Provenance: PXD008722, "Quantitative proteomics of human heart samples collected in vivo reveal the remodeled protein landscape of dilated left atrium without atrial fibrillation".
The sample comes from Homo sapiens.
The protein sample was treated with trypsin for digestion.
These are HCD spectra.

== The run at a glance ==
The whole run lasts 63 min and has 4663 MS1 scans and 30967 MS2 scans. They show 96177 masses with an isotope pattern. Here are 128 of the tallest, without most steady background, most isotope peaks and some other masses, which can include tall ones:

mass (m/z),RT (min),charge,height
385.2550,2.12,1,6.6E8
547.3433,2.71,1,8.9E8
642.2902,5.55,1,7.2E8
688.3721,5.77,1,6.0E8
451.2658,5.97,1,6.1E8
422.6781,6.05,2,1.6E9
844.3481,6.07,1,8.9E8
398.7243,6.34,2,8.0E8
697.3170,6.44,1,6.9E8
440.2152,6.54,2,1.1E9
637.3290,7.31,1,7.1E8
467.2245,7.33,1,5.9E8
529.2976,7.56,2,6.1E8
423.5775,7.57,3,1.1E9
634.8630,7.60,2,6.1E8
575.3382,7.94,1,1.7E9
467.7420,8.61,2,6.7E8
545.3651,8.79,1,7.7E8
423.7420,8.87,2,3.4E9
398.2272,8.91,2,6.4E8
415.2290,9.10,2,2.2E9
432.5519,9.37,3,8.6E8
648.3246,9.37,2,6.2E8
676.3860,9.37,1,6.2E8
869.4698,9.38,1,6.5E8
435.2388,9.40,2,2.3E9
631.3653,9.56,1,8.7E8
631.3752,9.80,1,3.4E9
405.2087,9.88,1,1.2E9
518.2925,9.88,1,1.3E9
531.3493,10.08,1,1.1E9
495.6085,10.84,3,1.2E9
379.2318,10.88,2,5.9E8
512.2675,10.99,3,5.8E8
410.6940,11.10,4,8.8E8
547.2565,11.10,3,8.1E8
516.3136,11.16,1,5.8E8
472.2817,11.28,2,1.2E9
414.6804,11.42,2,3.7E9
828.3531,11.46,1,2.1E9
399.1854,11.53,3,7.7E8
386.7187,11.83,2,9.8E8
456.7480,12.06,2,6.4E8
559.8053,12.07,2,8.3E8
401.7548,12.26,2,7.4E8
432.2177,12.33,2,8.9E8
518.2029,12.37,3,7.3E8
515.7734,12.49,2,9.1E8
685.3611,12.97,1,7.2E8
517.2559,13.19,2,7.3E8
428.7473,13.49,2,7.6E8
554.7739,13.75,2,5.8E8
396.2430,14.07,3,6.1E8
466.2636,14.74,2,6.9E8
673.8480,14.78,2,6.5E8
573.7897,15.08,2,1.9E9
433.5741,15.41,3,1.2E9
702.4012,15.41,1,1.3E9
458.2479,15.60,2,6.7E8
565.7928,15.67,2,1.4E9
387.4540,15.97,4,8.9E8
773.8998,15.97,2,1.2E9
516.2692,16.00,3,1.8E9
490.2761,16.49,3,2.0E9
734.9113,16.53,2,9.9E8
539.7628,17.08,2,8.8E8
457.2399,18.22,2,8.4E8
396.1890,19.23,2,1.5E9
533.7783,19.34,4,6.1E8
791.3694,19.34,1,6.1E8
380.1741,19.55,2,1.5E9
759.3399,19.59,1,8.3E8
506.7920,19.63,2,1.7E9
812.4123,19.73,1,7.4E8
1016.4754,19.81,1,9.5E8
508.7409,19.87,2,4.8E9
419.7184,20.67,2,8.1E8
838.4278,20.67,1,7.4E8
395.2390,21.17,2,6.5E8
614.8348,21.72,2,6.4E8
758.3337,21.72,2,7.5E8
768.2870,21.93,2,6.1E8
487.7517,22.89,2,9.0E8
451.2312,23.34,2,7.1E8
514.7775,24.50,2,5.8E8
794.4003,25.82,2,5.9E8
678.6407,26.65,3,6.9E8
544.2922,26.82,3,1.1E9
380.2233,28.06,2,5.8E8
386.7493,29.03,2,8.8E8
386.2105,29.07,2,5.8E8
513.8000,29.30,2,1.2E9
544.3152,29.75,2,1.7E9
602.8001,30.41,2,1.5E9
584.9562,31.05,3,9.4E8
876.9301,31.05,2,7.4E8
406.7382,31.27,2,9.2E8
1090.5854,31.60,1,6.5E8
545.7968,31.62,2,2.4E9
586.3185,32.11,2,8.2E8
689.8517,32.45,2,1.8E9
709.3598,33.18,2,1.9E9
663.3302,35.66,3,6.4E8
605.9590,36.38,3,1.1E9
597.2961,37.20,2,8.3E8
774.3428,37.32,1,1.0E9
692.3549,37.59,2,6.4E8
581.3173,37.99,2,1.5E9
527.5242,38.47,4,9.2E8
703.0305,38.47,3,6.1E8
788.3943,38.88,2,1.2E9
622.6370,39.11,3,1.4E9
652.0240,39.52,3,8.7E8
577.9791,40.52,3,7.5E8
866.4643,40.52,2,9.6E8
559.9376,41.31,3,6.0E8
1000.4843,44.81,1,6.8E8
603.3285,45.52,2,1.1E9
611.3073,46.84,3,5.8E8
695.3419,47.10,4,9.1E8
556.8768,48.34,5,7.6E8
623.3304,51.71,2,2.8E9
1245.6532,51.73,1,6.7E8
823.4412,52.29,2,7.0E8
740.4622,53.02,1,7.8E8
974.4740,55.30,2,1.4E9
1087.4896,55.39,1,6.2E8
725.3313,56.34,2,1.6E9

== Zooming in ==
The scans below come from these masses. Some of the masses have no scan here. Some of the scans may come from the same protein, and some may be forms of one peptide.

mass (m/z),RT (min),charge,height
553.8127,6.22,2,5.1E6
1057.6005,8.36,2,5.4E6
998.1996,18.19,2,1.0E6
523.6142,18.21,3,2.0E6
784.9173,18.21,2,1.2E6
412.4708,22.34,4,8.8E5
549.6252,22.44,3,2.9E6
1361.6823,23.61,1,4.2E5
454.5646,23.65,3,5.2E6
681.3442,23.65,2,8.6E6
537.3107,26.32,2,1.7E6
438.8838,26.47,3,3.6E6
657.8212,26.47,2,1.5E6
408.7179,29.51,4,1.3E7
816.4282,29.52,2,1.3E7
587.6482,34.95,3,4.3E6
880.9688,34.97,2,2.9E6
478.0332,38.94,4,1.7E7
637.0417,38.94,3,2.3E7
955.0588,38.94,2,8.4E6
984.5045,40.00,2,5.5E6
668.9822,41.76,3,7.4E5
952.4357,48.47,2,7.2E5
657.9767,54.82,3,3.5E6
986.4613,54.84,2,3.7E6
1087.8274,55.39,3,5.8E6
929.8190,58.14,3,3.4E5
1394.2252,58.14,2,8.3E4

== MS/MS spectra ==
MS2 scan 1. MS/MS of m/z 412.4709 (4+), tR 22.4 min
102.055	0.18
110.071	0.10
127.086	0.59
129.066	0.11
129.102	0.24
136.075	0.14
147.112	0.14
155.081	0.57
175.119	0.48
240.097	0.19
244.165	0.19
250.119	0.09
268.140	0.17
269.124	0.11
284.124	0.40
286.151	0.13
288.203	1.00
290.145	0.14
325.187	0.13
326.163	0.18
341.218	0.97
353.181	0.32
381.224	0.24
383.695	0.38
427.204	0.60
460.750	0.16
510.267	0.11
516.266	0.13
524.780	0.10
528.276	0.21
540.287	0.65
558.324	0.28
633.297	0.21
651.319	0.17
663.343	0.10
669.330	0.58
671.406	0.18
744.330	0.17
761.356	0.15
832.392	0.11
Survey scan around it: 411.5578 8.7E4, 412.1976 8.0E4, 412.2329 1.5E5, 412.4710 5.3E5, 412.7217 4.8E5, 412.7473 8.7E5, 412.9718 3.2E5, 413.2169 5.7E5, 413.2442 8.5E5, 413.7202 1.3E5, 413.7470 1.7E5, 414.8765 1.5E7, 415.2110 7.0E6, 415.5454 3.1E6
Likeliest peptide: ERLEAQTRP[Oxidation]FDIR (prob. 70%)
Peaks accounted for: y1 175.119, y2 288.203, y5 663.343, y7^2 460.750, y8^2 524.780, b2 286.151, b4 528.276, y8-NH3^2 516.266, b2-H2O 268.140, b2-NH3 269.124, b3-H2O 381.224, b4-H2O 510.267, b9-H2O^2 540.287, a1 102.055

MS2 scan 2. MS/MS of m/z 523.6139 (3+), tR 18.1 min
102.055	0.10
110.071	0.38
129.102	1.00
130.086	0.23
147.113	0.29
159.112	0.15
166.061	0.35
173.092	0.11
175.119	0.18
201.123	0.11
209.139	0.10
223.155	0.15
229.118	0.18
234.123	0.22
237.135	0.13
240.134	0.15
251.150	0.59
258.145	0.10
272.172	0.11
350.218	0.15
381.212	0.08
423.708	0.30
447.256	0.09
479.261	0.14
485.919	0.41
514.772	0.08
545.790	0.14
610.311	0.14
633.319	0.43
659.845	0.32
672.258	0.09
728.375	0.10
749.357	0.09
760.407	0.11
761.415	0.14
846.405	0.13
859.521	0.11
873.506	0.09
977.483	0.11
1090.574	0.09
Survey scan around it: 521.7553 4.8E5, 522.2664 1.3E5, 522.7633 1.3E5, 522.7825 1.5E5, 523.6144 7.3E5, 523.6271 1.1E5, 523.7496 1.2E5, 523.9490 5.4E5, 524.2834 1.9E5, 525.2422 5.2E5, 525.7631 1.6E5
Likeliest peptide: IHVELSEKGEATQK (prob. 99%)
Peaks accounted for: y1 147.113, y4 447.256, y6 633.319, y7 761.415, y7^2 381.212, y9 977.483, y10 1090.574, y10^2 545.790, y11^2 610.311, y12^2 659.845, y13^2 728.375, y13^3 485.919, b2 251.150, b3 350.218, b4 479.261, b4^2 240.134, y1-H2O 129.102, y1-NH3 130.086, y2-NH3 258.145, a2 223.155, internal-AT 173.092, internal-LS 201.123, internal-HV-CO 209.139, internal-VE 229.118, internal-HV 237.135, imm(E) 102.055, imm(H) 110.071

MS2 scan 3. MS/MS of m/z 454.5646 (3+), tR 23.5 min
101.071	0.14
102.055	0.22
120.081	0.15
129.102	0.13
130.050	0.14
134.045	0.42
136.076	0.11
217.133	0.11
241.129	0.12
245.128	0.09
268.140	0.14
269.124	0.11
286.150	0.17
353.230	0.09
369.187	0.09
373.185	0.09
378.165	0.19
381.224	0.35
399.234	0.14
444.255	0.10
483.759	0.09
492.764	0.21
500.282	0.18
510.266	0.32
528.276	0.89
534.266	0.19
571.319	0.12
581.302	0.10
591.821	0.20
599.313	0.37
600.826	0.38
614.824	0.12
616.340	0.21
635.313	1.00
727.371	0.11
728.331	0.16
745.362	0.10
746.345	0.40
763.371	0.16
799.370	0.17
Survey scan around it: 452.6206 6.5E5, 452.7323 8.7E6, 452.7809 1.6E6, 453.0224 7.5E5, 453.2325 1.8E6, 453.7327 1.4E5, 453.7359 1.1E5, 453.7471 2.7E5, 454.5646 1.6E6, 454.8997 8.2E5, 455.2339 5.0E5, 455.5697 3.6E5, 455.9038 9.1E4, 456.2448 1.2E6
Likeliest peptide: ERLEAQTRPFD (prob. 99%)
Peaks accounted for: y1 134.045, y3 378.165, y4 534.266, y5 635.313, y6 763.371, b2 286.150, b3 399.234, b4 528.276, b5 599.313, b6 727.371, b8^2 492.764, b10^2 614.824, y6-H2O 745.362, y6-NH3 746.345, y6-H2O^2 373.185, b2-H2O 268.140, b2-NH3 269.124, b3-H2O 381.224, b4-H2O 510.266, b5-H2O 581.302, b8-H2O^2 483.759, a1 102.055, a4 500.282, a5 571.319, internal-PF-CO 217.133, internal-PF 245.128, imm(Q) 101.071, imm(F) 120.081

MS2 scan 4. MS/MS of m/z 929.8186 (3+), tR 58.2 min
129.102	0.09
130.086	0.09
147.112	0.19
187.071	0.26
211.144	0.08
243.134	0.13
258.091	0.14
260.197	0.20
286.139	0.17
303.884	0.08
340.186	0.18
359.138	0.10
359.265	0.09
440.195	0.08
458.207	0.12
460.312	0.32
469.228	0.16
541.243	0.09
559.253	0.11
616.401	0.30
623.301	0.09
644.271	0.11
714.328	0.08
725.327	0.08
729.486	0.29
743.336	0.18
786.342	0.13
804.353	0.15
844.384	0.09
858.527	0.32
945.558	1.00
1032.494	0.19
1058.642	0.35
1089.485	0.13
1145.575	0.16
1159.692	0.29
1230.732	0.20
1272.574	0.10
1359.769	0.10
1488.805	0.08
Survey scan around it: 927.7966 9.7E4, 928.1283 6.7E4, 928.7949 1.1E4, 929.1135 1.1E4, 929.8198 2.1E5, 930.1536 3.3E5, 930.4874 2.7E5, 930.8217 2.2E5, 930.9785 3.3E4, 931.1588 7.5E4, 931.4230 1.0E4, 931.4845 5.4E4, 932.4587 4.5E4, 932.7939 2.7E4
Likeliest peptide: GEVPC[Carbamidomethyl]TVTSASPLEEATLSELK[Formyl]TVLK (prob. 90%)
Peaks accounted for: y1 147.112, y2 260.197, y3 359.265, y4 460.312, y5 616.401, y6 729.486, y7 858.527, y8 945.558, y9 1058.642, y10 1159.692, y11 1230.732, y12 1359.769, y13 1488.805, b2 187.071, b3 286.139, b6 644.271, b7 743.336, b8 844.384, b11 1089.485, y1-H2O 129.102, y1-NH3 130.086, b7-H2O 725.327, internal-PL 211.144, internal-LE 243.134, internal-PC[Carbamidomethyl] 258.091, internal-PLE 340.186, internal-PC[Carbamidomethyl]T 359.138, internal-VPC[Carbamidomethyl]T 458.207, internal-PLEE 469.228, internal-PC[Carbamidomethyl]TVT 559.253

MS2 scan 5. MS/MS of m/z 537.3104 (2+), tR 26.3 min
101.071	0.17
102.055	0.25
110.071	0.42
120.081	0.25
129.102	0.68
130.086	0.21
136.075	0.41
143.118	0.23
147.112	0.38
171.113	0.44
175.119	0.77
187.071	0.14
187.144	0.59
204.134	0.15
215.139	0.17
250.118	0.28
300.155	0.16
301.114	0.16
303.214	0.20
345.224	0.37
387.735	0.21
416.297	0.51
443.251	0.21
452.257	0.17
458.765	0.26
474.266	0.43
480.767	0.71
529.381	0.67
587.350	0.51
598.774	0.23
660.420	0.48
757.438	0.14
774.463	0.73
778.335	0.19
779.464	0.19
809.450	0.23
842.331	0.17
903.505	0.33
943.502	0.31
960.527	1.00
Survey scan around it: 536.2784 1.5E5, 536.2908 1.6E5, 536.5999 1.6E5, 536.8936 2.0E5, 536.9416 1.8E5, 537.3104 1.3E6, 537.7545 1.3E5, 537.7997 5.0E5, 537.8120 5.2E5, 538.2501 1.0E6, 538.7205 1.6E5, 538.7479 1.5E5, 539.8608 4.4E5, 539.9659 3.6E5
Likeliest peptide: LGENMILKR (prob. 99%)
Peaks accounted for: y1 175.119, y2 303.214, y3 416.297, y4 529.381, y5 660.420, y6 774.463, y6^2 387.735, y7 903.505, y7^2 452.257, y8 960.527, y8^2 480.767, b2 171.113, b3 300.155, y6-NH3 757.438, y7-H2O^2 443.251, y8-NH3 943.502, a2 143.118, internal-GE 187.071, internal-GEN 301.114, imm(E) 102.055

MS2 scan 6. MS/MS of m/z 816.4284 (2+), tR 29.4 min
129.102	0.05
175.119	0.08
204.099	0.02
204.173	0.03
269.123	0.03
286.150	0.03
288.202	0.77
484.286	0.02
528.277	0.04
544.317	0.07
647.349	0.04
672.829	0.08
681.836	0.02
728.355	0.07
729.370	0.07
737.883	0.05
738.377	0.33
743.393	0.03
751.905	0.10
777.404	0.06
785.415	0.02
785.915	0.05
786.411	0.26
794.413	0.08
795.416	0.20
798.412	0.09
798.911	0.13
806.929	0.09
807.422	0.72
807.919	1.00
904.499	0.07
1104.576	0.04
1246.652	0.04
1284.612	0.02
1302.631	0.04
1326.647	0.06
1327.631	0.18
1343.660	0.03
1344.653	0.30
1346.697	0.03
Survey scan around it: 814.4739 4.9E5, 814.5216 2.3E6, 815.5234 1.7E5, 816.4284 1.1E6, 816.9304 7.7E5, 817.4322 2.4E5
Likeliest peptide: ERLEAQ[Deamidated]TRPFDIR (prob. 98%)
Peaks accounted for: y1 175.119, y2 288.202, y5 647.349, y7 904.499, y9 1104.576, y11 1346.697, y12^2 751.905, b2 286.150, b4 528.277, b6 728.355, b11 1344.653, b11^2 672.829, b12^2 729.370, y12-NH3^2 743.393, b2-NH3 269.123, b11-H2O 1326.647, b11-NH3 1327.631, prec-H2O^2 807.422, prec-NH3^2 807.919

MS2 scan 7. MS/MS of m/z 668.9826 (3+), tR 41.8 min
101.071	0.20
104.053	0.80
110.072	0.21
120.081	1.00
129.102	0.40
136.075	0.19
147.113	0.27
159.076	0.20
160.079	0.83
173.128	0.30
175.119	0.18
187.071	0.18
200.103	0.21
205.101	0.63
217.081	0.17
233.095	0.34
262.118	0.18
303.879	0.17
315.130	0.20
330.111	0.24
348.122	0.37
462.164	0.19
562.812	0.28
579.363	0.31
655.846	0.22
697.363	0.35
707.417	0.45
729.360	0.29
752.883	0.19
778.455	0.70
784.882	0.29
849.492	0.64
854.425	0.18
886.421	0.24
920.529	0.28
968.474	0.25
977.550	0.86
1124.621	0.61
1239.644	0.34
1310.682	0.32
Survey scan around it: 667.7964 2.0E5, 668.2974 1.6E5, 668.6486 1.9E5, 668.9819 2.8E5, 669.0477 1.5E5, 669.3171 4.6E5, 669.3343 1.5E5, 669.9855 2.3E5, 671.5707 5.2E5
Likeliest peptide: MTDAQM[Oxidation]ADFGAAAQYLRK at M+1 (prob. 99%)
Peaks accounted for: y1 147.113, y4 579.363, y5 707.417, y6 778.455, y7 849.492, y8 920.529, y9 977.550, y10 1124.621, y10^2 562.812, y11 1239.644, y12 1310.682, y12^2 655.846, y13^2 729.360, y16^2 886.421, b2 233.095, b3 348.122, y1-H2O 129.102, y13-CH4SO^2 697.363, y14-NH3^2 784.882, y16-CH4SO^2 854.425, b3-H2O 330.111, a2 205.101, internal-DA-CO 159.076, internal-DA 187.071, internal-AQ 200.103, internal-TD 217.081, internal-DAQ 315.130, internal-DAQM[Oxidation] 462.164, imm(Q) 101.071, imm(M) 104.053, imm(F) 120.081, imm(Y) 136.075

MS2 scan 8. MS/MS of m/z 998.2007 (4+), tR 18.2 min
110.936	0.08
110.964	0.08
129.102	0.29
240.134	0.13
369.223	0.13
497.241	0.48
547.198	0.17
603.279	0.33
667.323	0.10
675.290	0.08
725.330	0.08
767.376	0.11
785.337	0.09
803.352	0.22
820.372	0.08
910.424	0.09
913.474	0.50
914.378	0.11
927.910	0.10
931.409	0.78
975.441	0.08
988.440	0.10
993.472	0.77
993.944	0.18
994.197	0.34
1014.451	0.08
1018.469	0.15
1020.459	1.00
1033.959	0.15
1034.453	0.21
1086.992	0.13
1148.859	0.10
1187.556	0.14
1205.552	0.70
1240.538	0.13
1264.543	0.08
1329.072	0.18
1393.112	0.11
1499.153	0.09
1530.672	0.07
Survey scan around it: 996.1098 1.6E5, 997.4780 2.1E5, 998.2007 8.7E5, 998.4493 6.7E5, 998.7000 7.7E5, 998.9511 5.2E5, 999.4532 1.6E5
Likeliest peptide: SSDEQKQQPPN[Deamidated]SFSQQHSETQGAEKPDPESSHSPPR (prob. 75%); else SSDEQKQQPPNSFSQ[Deamidated]QHSETQGAEKPDPESSHSPPR (prob. 5%); else SSDEQKQQPPNSFSQQ[Deamidated]HSETQGAEKPDPESSHSPPR (prob. 5%)
Too few site-determining ions to place the modification firmly.
Fragments explained for the leading candidate: y3 369.223, y7 767.376, y9 993.472, y9^2 497.241, y11 1205.552, y11^2 603.279, y12^2 667.323, y17^2 910.424, y19^2 1018.469, y20^2 1086.992, y28^3 1020.459, b5 547.198, b6 675.290, b7 803.352, b8 931.409, b11 1240.538, b23^2 1264.543, b24^2 1329.072, b25^2 1393.112, b27^2 1499.153, b7-H2O 785.337, b8-NH3 914.378, prec-NH3^4 993.944, prec-NH3^4 iso1 994.197

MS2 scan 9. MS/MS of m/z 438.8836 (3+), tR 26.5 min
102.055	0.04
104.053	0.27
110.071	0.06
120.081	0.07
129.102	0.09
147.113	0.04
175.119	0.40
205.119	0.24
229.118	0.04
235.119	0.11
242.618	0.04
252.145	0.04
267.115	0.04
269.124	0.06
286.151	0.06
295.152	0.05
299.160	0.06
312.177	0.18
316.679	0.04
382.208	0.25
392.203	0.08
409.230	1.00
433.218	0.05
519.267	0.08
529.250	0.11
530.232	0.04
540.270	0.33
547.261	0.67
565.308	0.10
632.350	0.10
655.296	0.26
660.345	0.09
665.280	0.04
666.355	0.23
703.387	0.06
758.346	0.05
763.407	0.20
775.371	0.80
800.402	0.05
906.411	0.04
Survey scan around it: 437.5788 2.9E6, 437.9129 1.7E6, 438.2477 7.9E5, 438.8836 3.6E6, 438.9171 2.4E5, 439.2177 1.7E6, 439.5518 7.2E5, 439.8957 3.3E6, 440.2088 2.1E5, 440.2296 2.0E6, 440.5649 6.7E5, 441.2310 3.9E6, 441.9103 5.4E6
Likeliest peptide: ERFNIDMPHR (prob. 99%)
Peaks accounted for: y1 175.119, y2 312.177, y3 409.230, y3^2 205.119, y4 540.270, y5 655.296, b2 286.151, b3 433.218, b4 547.261, b5 660.345, b6 775.371, b7 906.411, y2-NH3 295.152, y3-NH3 392.203, b2-NH3 269.124, b4-H2O 529.250, b4-NH3 530.232, b6-NH3 758.346, a1 102.055, a4 519.267, a5 632.350, internal-ID 229.118, internal-PH 235.119, imm(M) 104.053, imm(H) 110.071, imm(F) 120.081

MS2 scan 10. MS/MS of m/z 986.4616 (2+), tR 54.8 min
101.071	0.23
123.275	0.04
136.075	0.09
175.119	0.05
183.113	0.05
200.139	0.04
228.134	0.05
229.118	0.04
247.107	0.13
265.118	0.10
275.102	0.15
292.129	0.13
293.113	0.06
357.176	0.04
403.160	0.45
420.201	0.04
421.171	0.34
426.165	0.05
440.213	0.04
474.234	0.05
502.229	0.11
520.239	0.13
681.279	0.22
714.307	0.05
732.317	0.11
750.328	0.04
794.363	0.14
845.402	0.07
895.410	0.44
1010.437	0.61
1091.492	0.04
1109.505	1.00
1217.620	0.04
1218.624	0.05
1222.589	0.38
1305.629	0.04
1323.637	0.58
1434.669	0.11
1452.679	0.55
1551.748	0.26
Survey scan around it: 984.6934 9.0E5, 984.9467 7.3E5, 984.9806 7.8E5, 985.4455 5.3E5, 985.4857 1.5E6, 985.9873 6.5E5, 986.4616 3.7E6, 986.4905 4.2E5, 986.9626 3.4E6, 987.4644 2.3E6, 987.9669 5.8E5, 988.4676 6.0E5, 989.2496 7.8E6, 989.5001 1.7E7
Likeliest peptide: EYQVETIVDTLC[Carbamidomethyl]TNMR (prob. 99%)
Peaks accounted for: y1 175.119, y3 420.201, y5 681.279, y6 794.363, y7 895.410, y8 1010.437, y9 1109.505, y10 1222.589, y11 1323.637, y12 1452.679, y13 1551.748, b2 293.113, b3 421.171, b4 520.239, b6 750.328, y9-H2O 1091.492, y11-H2O 1305.629, b2-H2O 275.102, b3-H2O 403.160, b4-H2O 502.229, b6-H2O 732.317, b7-H2O 845.402, a2 265.118, internal-QV-CO 200.139, internal-QV 228.134, internal-VE 229.118, internal-YQ 292.129, internal-QVE 357.176, imm(Q) 101.071, imm(Y) 136.075

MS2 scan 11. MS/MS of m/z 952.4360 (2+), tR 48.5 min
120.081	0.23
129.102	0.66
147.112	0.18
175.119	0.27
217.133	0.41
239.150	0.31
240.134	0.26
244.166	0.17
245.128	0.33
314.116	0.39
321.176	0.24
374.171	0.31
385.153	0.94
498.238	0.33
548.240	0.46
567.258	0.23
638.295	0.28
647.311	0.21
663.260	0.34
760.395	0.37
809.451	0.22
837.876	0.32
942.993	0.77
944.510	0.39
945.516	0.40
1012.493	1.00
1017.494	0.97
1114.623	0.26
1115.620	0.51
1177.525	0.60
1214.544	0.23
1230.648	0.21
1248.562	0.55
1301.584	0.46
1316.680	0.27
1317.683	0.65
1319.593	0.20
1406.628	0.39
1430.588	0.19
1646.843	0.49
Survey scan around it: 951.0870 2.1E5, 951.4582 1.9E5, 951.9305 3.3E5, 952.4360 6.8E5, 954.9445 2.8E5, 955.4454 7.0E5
Likeliest peptide: C[Pyro-carbamidomethyl]VAALSAAC[Carbamidomethyl]PQEAASTASR (prob. 40%)
Peaks accounted for: y1 175.119, y10 1017.494, y11 1177.525, y12 1248.562, y13 1319.593, y14 1406.628, b3 314.116, b4 385.153, b5 498.238, y13-H2O 1301.584, b6-H2O 567.258, b7-H2O 638.295

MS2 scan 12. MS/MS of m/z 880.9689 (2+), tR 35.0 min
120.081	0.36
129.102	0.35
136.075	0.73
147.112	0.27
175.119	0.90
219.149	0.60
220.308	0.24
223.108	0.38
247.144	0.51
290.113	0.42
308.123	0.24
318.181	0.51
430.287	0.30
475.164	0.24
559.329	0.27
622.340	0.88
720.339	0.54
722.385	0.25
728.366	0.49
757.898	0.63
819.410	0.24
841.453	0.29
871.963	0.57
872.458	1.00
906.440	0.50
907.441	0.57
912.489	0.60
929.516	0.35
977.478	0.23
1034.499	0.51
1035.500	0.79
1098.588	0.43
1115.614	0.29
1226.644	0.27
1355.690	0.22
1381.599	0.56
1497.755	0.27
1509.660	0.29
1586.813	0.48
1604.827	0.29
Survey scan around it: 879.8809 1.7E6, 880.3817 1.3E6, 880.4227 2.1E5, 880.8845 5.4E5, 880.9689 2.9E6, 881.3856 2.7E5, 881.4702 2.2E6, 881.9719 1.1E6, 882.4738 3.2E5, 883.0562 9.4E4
Likeliest peptide: FVAAEQSVALGEEVRR (prob. 99%)
Peaks accounted for: y1 175.119, y3 430.287, y4 559.329, y8 929.516, y10 1115.614, y11^2 622.340, y13^2 722.385, y14^2 757.898, b2 247.144, b3 318.181, b15 1586.813, y6-NH3 728.366, y7-NH3 841.453, y8-NH3 912.489, y10-NH3 1098.588, y11-NH3 1226.644, y12-NH3 1355.690, y14-NH3 1497.755, a2 219.149, prec-H2O^2 871.963, prec-NH3^2 872.458, imm(F) 120.081

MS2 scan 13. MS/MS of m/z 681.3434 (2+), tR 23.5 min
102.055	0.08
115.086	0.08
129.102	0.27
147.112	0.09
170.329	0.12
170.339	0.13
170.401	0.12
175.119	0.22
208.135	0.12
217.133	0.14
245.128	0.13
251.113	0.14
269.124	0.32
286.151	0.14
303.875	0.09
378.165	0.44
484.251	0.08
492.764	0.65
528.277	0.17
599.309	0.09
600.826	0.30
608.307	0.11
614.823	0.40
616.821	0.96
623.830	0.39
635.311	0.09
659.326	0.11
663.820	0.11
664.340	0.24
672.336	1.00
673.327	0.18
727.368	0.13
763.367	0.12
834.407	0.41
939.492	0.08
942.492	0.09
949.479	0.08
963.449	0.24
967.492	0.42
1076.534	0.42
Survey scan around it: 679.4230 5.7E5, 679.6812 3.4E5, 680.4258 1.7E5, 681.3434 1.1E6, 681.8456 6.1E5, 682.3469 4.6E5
The same neutral mass as scan 3, at another charge and at about the same time. Recurring here: that scan's b4, b5, b6, b8^2, b10^2, y3, y5 and y6.
Likeliest peptide: ERLEAQTRPFD (prob. 99%)
Peaks accounted for: y3 378.165, y5 635.311, y6 763.367, y7 834.407, y8 963.449, y9 1076.534, y10^2 616.821, b2 286.151, b4 528.277, b5 599.309, b6 727.368, b8^2 492.764, b10^2 614.823, y10-NH3^2 608.307, b2-NH3 269.124, b8-NH3 967.492, b8-NH3^2 484.251, a1 102.055, prec-H2O^2 672.336, internal-PF-CO 217.133, internal-PF 245.128

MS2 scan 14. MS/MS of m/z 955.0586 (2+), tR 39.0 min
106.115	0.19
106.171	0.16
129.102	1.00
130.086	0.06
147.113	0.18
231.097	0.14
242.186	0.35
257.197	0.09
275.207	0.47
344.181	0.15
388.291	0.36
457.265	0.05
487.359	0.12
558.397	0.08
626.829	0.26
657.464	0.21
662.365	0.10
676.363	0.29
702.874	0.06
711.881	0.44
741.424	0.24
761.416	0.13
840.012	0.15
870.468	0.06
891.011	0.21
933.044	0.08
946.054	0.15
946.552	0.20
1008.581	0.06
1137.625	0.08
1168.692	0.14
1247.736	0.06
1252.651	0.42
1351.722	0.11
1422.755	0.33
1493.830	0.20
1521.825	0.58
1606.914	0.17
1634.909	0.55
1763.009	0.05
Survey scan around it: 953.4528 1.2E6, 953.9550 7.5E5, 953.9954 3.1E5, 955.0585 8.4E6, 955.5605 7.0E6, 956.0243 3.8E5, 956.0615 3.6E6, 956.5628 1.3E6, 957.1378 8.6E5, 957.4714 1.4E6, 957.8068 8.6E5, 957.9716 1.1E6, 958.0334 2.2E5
Likeliest peptide: TELLQRPGIEDVAVLKK (prob. 99%)
Peaks accounted for: y1 147.113, y2 275.207, y3 388.291, y4 487.359, y5 558.397, y6 657.464, y11 1168.692, y15^2 840.012, b2 231.097, b3 344.181, b4 457.265, b6 741.424, b9 1008.581, b10 1137.625, b11 1252.651, b11^2 626.829, b12 1351.722, b12^2 676.363, b13 1422.755, b13^2 711.881, b14 1521.825, b14^2 761.416, b15 1634.909, b16 1763.009, y1-H2O 129.102, y1-NH3 130.086, y2-H2O 257.197, b13-H2O^2 702.874, a14 1493.830, a15 1606.914, prec-H2O^2 946.054, prec-NH3^2 946.552, internal-LK 242.186

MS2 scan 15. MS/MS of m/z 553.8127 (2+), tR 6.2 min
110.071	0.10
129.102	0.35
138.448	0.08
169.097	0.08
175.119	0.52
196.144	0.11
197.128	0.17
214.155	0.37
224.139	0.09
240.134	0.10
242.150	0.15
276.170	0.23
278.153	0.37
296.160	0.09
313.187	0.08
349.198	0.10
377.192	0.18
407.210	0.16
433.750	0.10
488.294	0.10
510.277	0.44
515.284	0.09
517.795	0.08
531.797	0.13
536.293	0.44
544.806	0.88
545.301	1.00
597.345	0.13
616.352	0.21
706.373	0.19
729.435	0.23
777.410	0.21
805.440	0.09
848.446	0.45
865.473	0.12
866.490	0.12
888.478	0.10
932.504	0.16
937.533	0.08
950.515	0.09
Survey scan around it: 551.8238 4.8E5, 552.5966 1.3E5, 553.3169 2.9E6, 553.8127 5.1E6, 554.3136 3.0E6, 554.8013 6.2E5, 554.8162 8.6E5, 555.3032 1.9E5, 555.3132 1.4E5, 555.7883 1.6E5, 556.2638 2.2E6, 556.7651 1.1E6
Likeliest peptide: QLAAGRPHTR (prob. 99%)
Peaks accounted for: y1 175.119, y2 276.170, y4 510.277, y8 865.473, b2 242.150, b3 313.187, b6 597.345, b9 932.504, y6-NH3 706.373, y7-NH3 777.410, y8-NH3 848.446, b2-H2O 224.139, b3-NH3 296.160, a2 214.155, prec-H2O^2 544.806, prec-NH3^2 545.301, imm(H) 110.071

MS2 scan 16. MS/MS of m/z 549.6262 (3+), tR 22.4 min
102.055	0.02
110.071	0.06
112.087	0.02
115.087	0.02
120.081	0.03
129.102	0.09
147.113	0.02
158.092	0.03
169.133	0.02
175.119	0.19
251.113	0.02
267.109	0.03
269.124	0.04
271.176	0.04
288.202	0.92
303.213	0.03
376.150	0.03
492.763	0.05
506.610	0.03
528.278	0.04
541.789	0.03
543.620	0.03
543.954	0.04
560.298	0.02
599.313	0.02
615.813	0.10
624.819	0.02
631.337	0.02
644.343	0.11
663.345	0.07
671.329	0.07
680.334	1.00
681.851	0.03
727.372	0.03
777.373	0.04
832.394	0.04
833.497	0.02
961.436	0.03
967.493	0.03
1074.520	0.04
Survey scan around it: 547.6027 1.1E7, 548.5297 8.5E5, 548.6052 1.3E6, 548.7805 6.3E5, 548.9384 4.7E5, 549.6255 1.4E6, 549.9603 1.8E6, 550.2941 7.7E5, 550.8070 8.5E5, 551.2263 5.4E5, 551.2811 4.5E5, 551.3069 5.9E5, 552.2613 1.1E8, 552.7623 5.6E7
Compared with scan 6, this peptide measures about 15.01 Da heavier. Shared peaks include that scan's b4, y1 and y2. Shifted by that mass, divided by the ion's charge: scan 6's b11^2 to 680.334.
Likeliest peptide: ERLEAQTRP[Oxidation]FDIR (prob. 70%)
Peaks accounted for: y1 175.119, y2 288.202, y5 663.345, y9^2 560.298, y10^2 624.819, y12^3 506.610, b4 528.278, b5 599.313, b6 727.372, b8^2 492.763, b11^2 680.334, y1-NH3 158.092, y2-NH3 271.176, y10-H2O^2 615.813, b2-NH3 269.124, b8-NH3 967.493, b11-H2O^2 671.329, a1 102.055, prec-H2O^3 543.620, prec-NH3^3 543.954, internal-P[Oxidation]FD 376.150, imm(R-NH3) 112.087, imm(F) 120.081

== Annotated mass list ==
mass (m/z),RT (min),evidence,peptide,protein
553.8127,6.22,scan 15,QLAAGRPHTR,CAND2
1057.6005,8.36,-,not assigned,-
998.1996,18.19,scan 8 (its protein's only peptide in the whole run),SSDEQKQQPPN[Deamidated]SFSQQHSETQGAEKPDPESSHSPPR (site uncertain),COQ9 (rests on one peptide)
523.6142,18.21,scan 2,IHVELSEKGEATQK,EEA1
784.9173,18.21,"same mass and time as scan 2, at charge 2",IHVELSEKGEATQK,EEA1
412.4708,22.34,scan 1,ERLEAQTRP[Oxidation]FDIR (uncertain),"MYH6, if the peptide is right"
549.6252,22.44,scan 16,ERLEAQTRP[Oxidation]FDIR (uncertain),"MYH6, if the peptide is right"
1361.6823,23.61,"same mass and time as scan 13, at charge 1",ERLEAQTRPFD,MYH6 (or a close relative)
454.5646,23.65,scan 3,ERLEAQTRPFD,MYH6 (or a close relative)
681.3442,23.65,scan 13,ERLEAQTRPFD,MYH6 (or a close relative)
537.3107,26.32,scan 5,LGENMILKR,TSFM
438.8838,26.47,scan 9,ERFNIDMPHR,PRKCD
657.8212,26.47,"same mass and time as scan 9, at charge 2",ERFNIDMPHR,PRKCD
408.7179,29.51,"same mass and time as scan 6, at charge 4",ERLEAQ[Deamidated]TRPFDIR,MYH6
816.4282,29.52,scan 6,ERLEAQ[Deamidated]TRPFDIR,MYH6
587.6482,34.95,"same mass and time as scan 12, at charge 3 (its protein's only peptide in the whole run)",FVAAEQSVALGEEVRR,HSPA12B (rests on one peptide)
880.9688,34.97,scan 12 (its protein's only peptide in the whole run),FVAAEQSVALGEEVRR,HSPA12B (rests on one peptide)
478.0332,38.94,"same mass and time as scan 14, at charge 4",TELLQRPGIEDVAVLKK,EEA1
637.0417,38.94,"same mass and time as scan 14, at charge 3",TELLQRPGIEDVAVLKK,EEA1
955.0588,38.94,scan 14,TELLQRPGIEDVAVLKK,EEA1
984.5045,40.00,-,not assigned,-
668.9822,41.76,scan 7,MTDAQM[Oxidation]ADFGAAAQYLRK at M+1,MYH6
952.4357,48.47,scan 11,C[Pyro-carbamidomethyl]VAALSAAC[Carbamidomethyl]PQEAASTASR (only a guess),"CAND2, if the peptide is right"
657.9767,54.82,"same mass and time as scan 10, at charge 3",EYQVETIVDTLC[Carbamidomethyl]TNMR,CAND2
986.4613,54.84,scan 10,EYQVETIVDTLC[Carbamidomethyl]TNMR,CAND2
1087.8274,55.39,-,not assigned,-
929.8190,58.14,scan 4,GEVPC[Carbamidomethyl]TVTSASPLEEATLSELK[Formyl]TVLK,ATP5PO
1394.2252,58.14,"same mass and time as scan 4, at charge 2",GEVPC[Carbamidomethyl]TVTSASPLEEATLSELK[Formyl]TVLK,ATP5PO

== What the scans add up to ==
- Scans 2 and 14: 2 peptides of Early endosome antigen 1 (EEA1, Q15075). These scans cover residues 212-228 and 363-376 of its 1411 residues.
- Scans 3, 6, 7 and 13: 3 peptides of Myosin-6 (MYH6, P13533). These scans cover residues 1-18 and 22-34 of its 1939 residues. 1 of the peptides could also come from a close relative. Scans 1 and 16 may belong here too.
- Scans 10 and 15: 2 peptides of Cullin-associated NEDD8-dissociated protein 2 (CAND2, O75155). These scans cover residues 81-96 and 978-987 of its 1236 residues. Scan 11 may belong here too.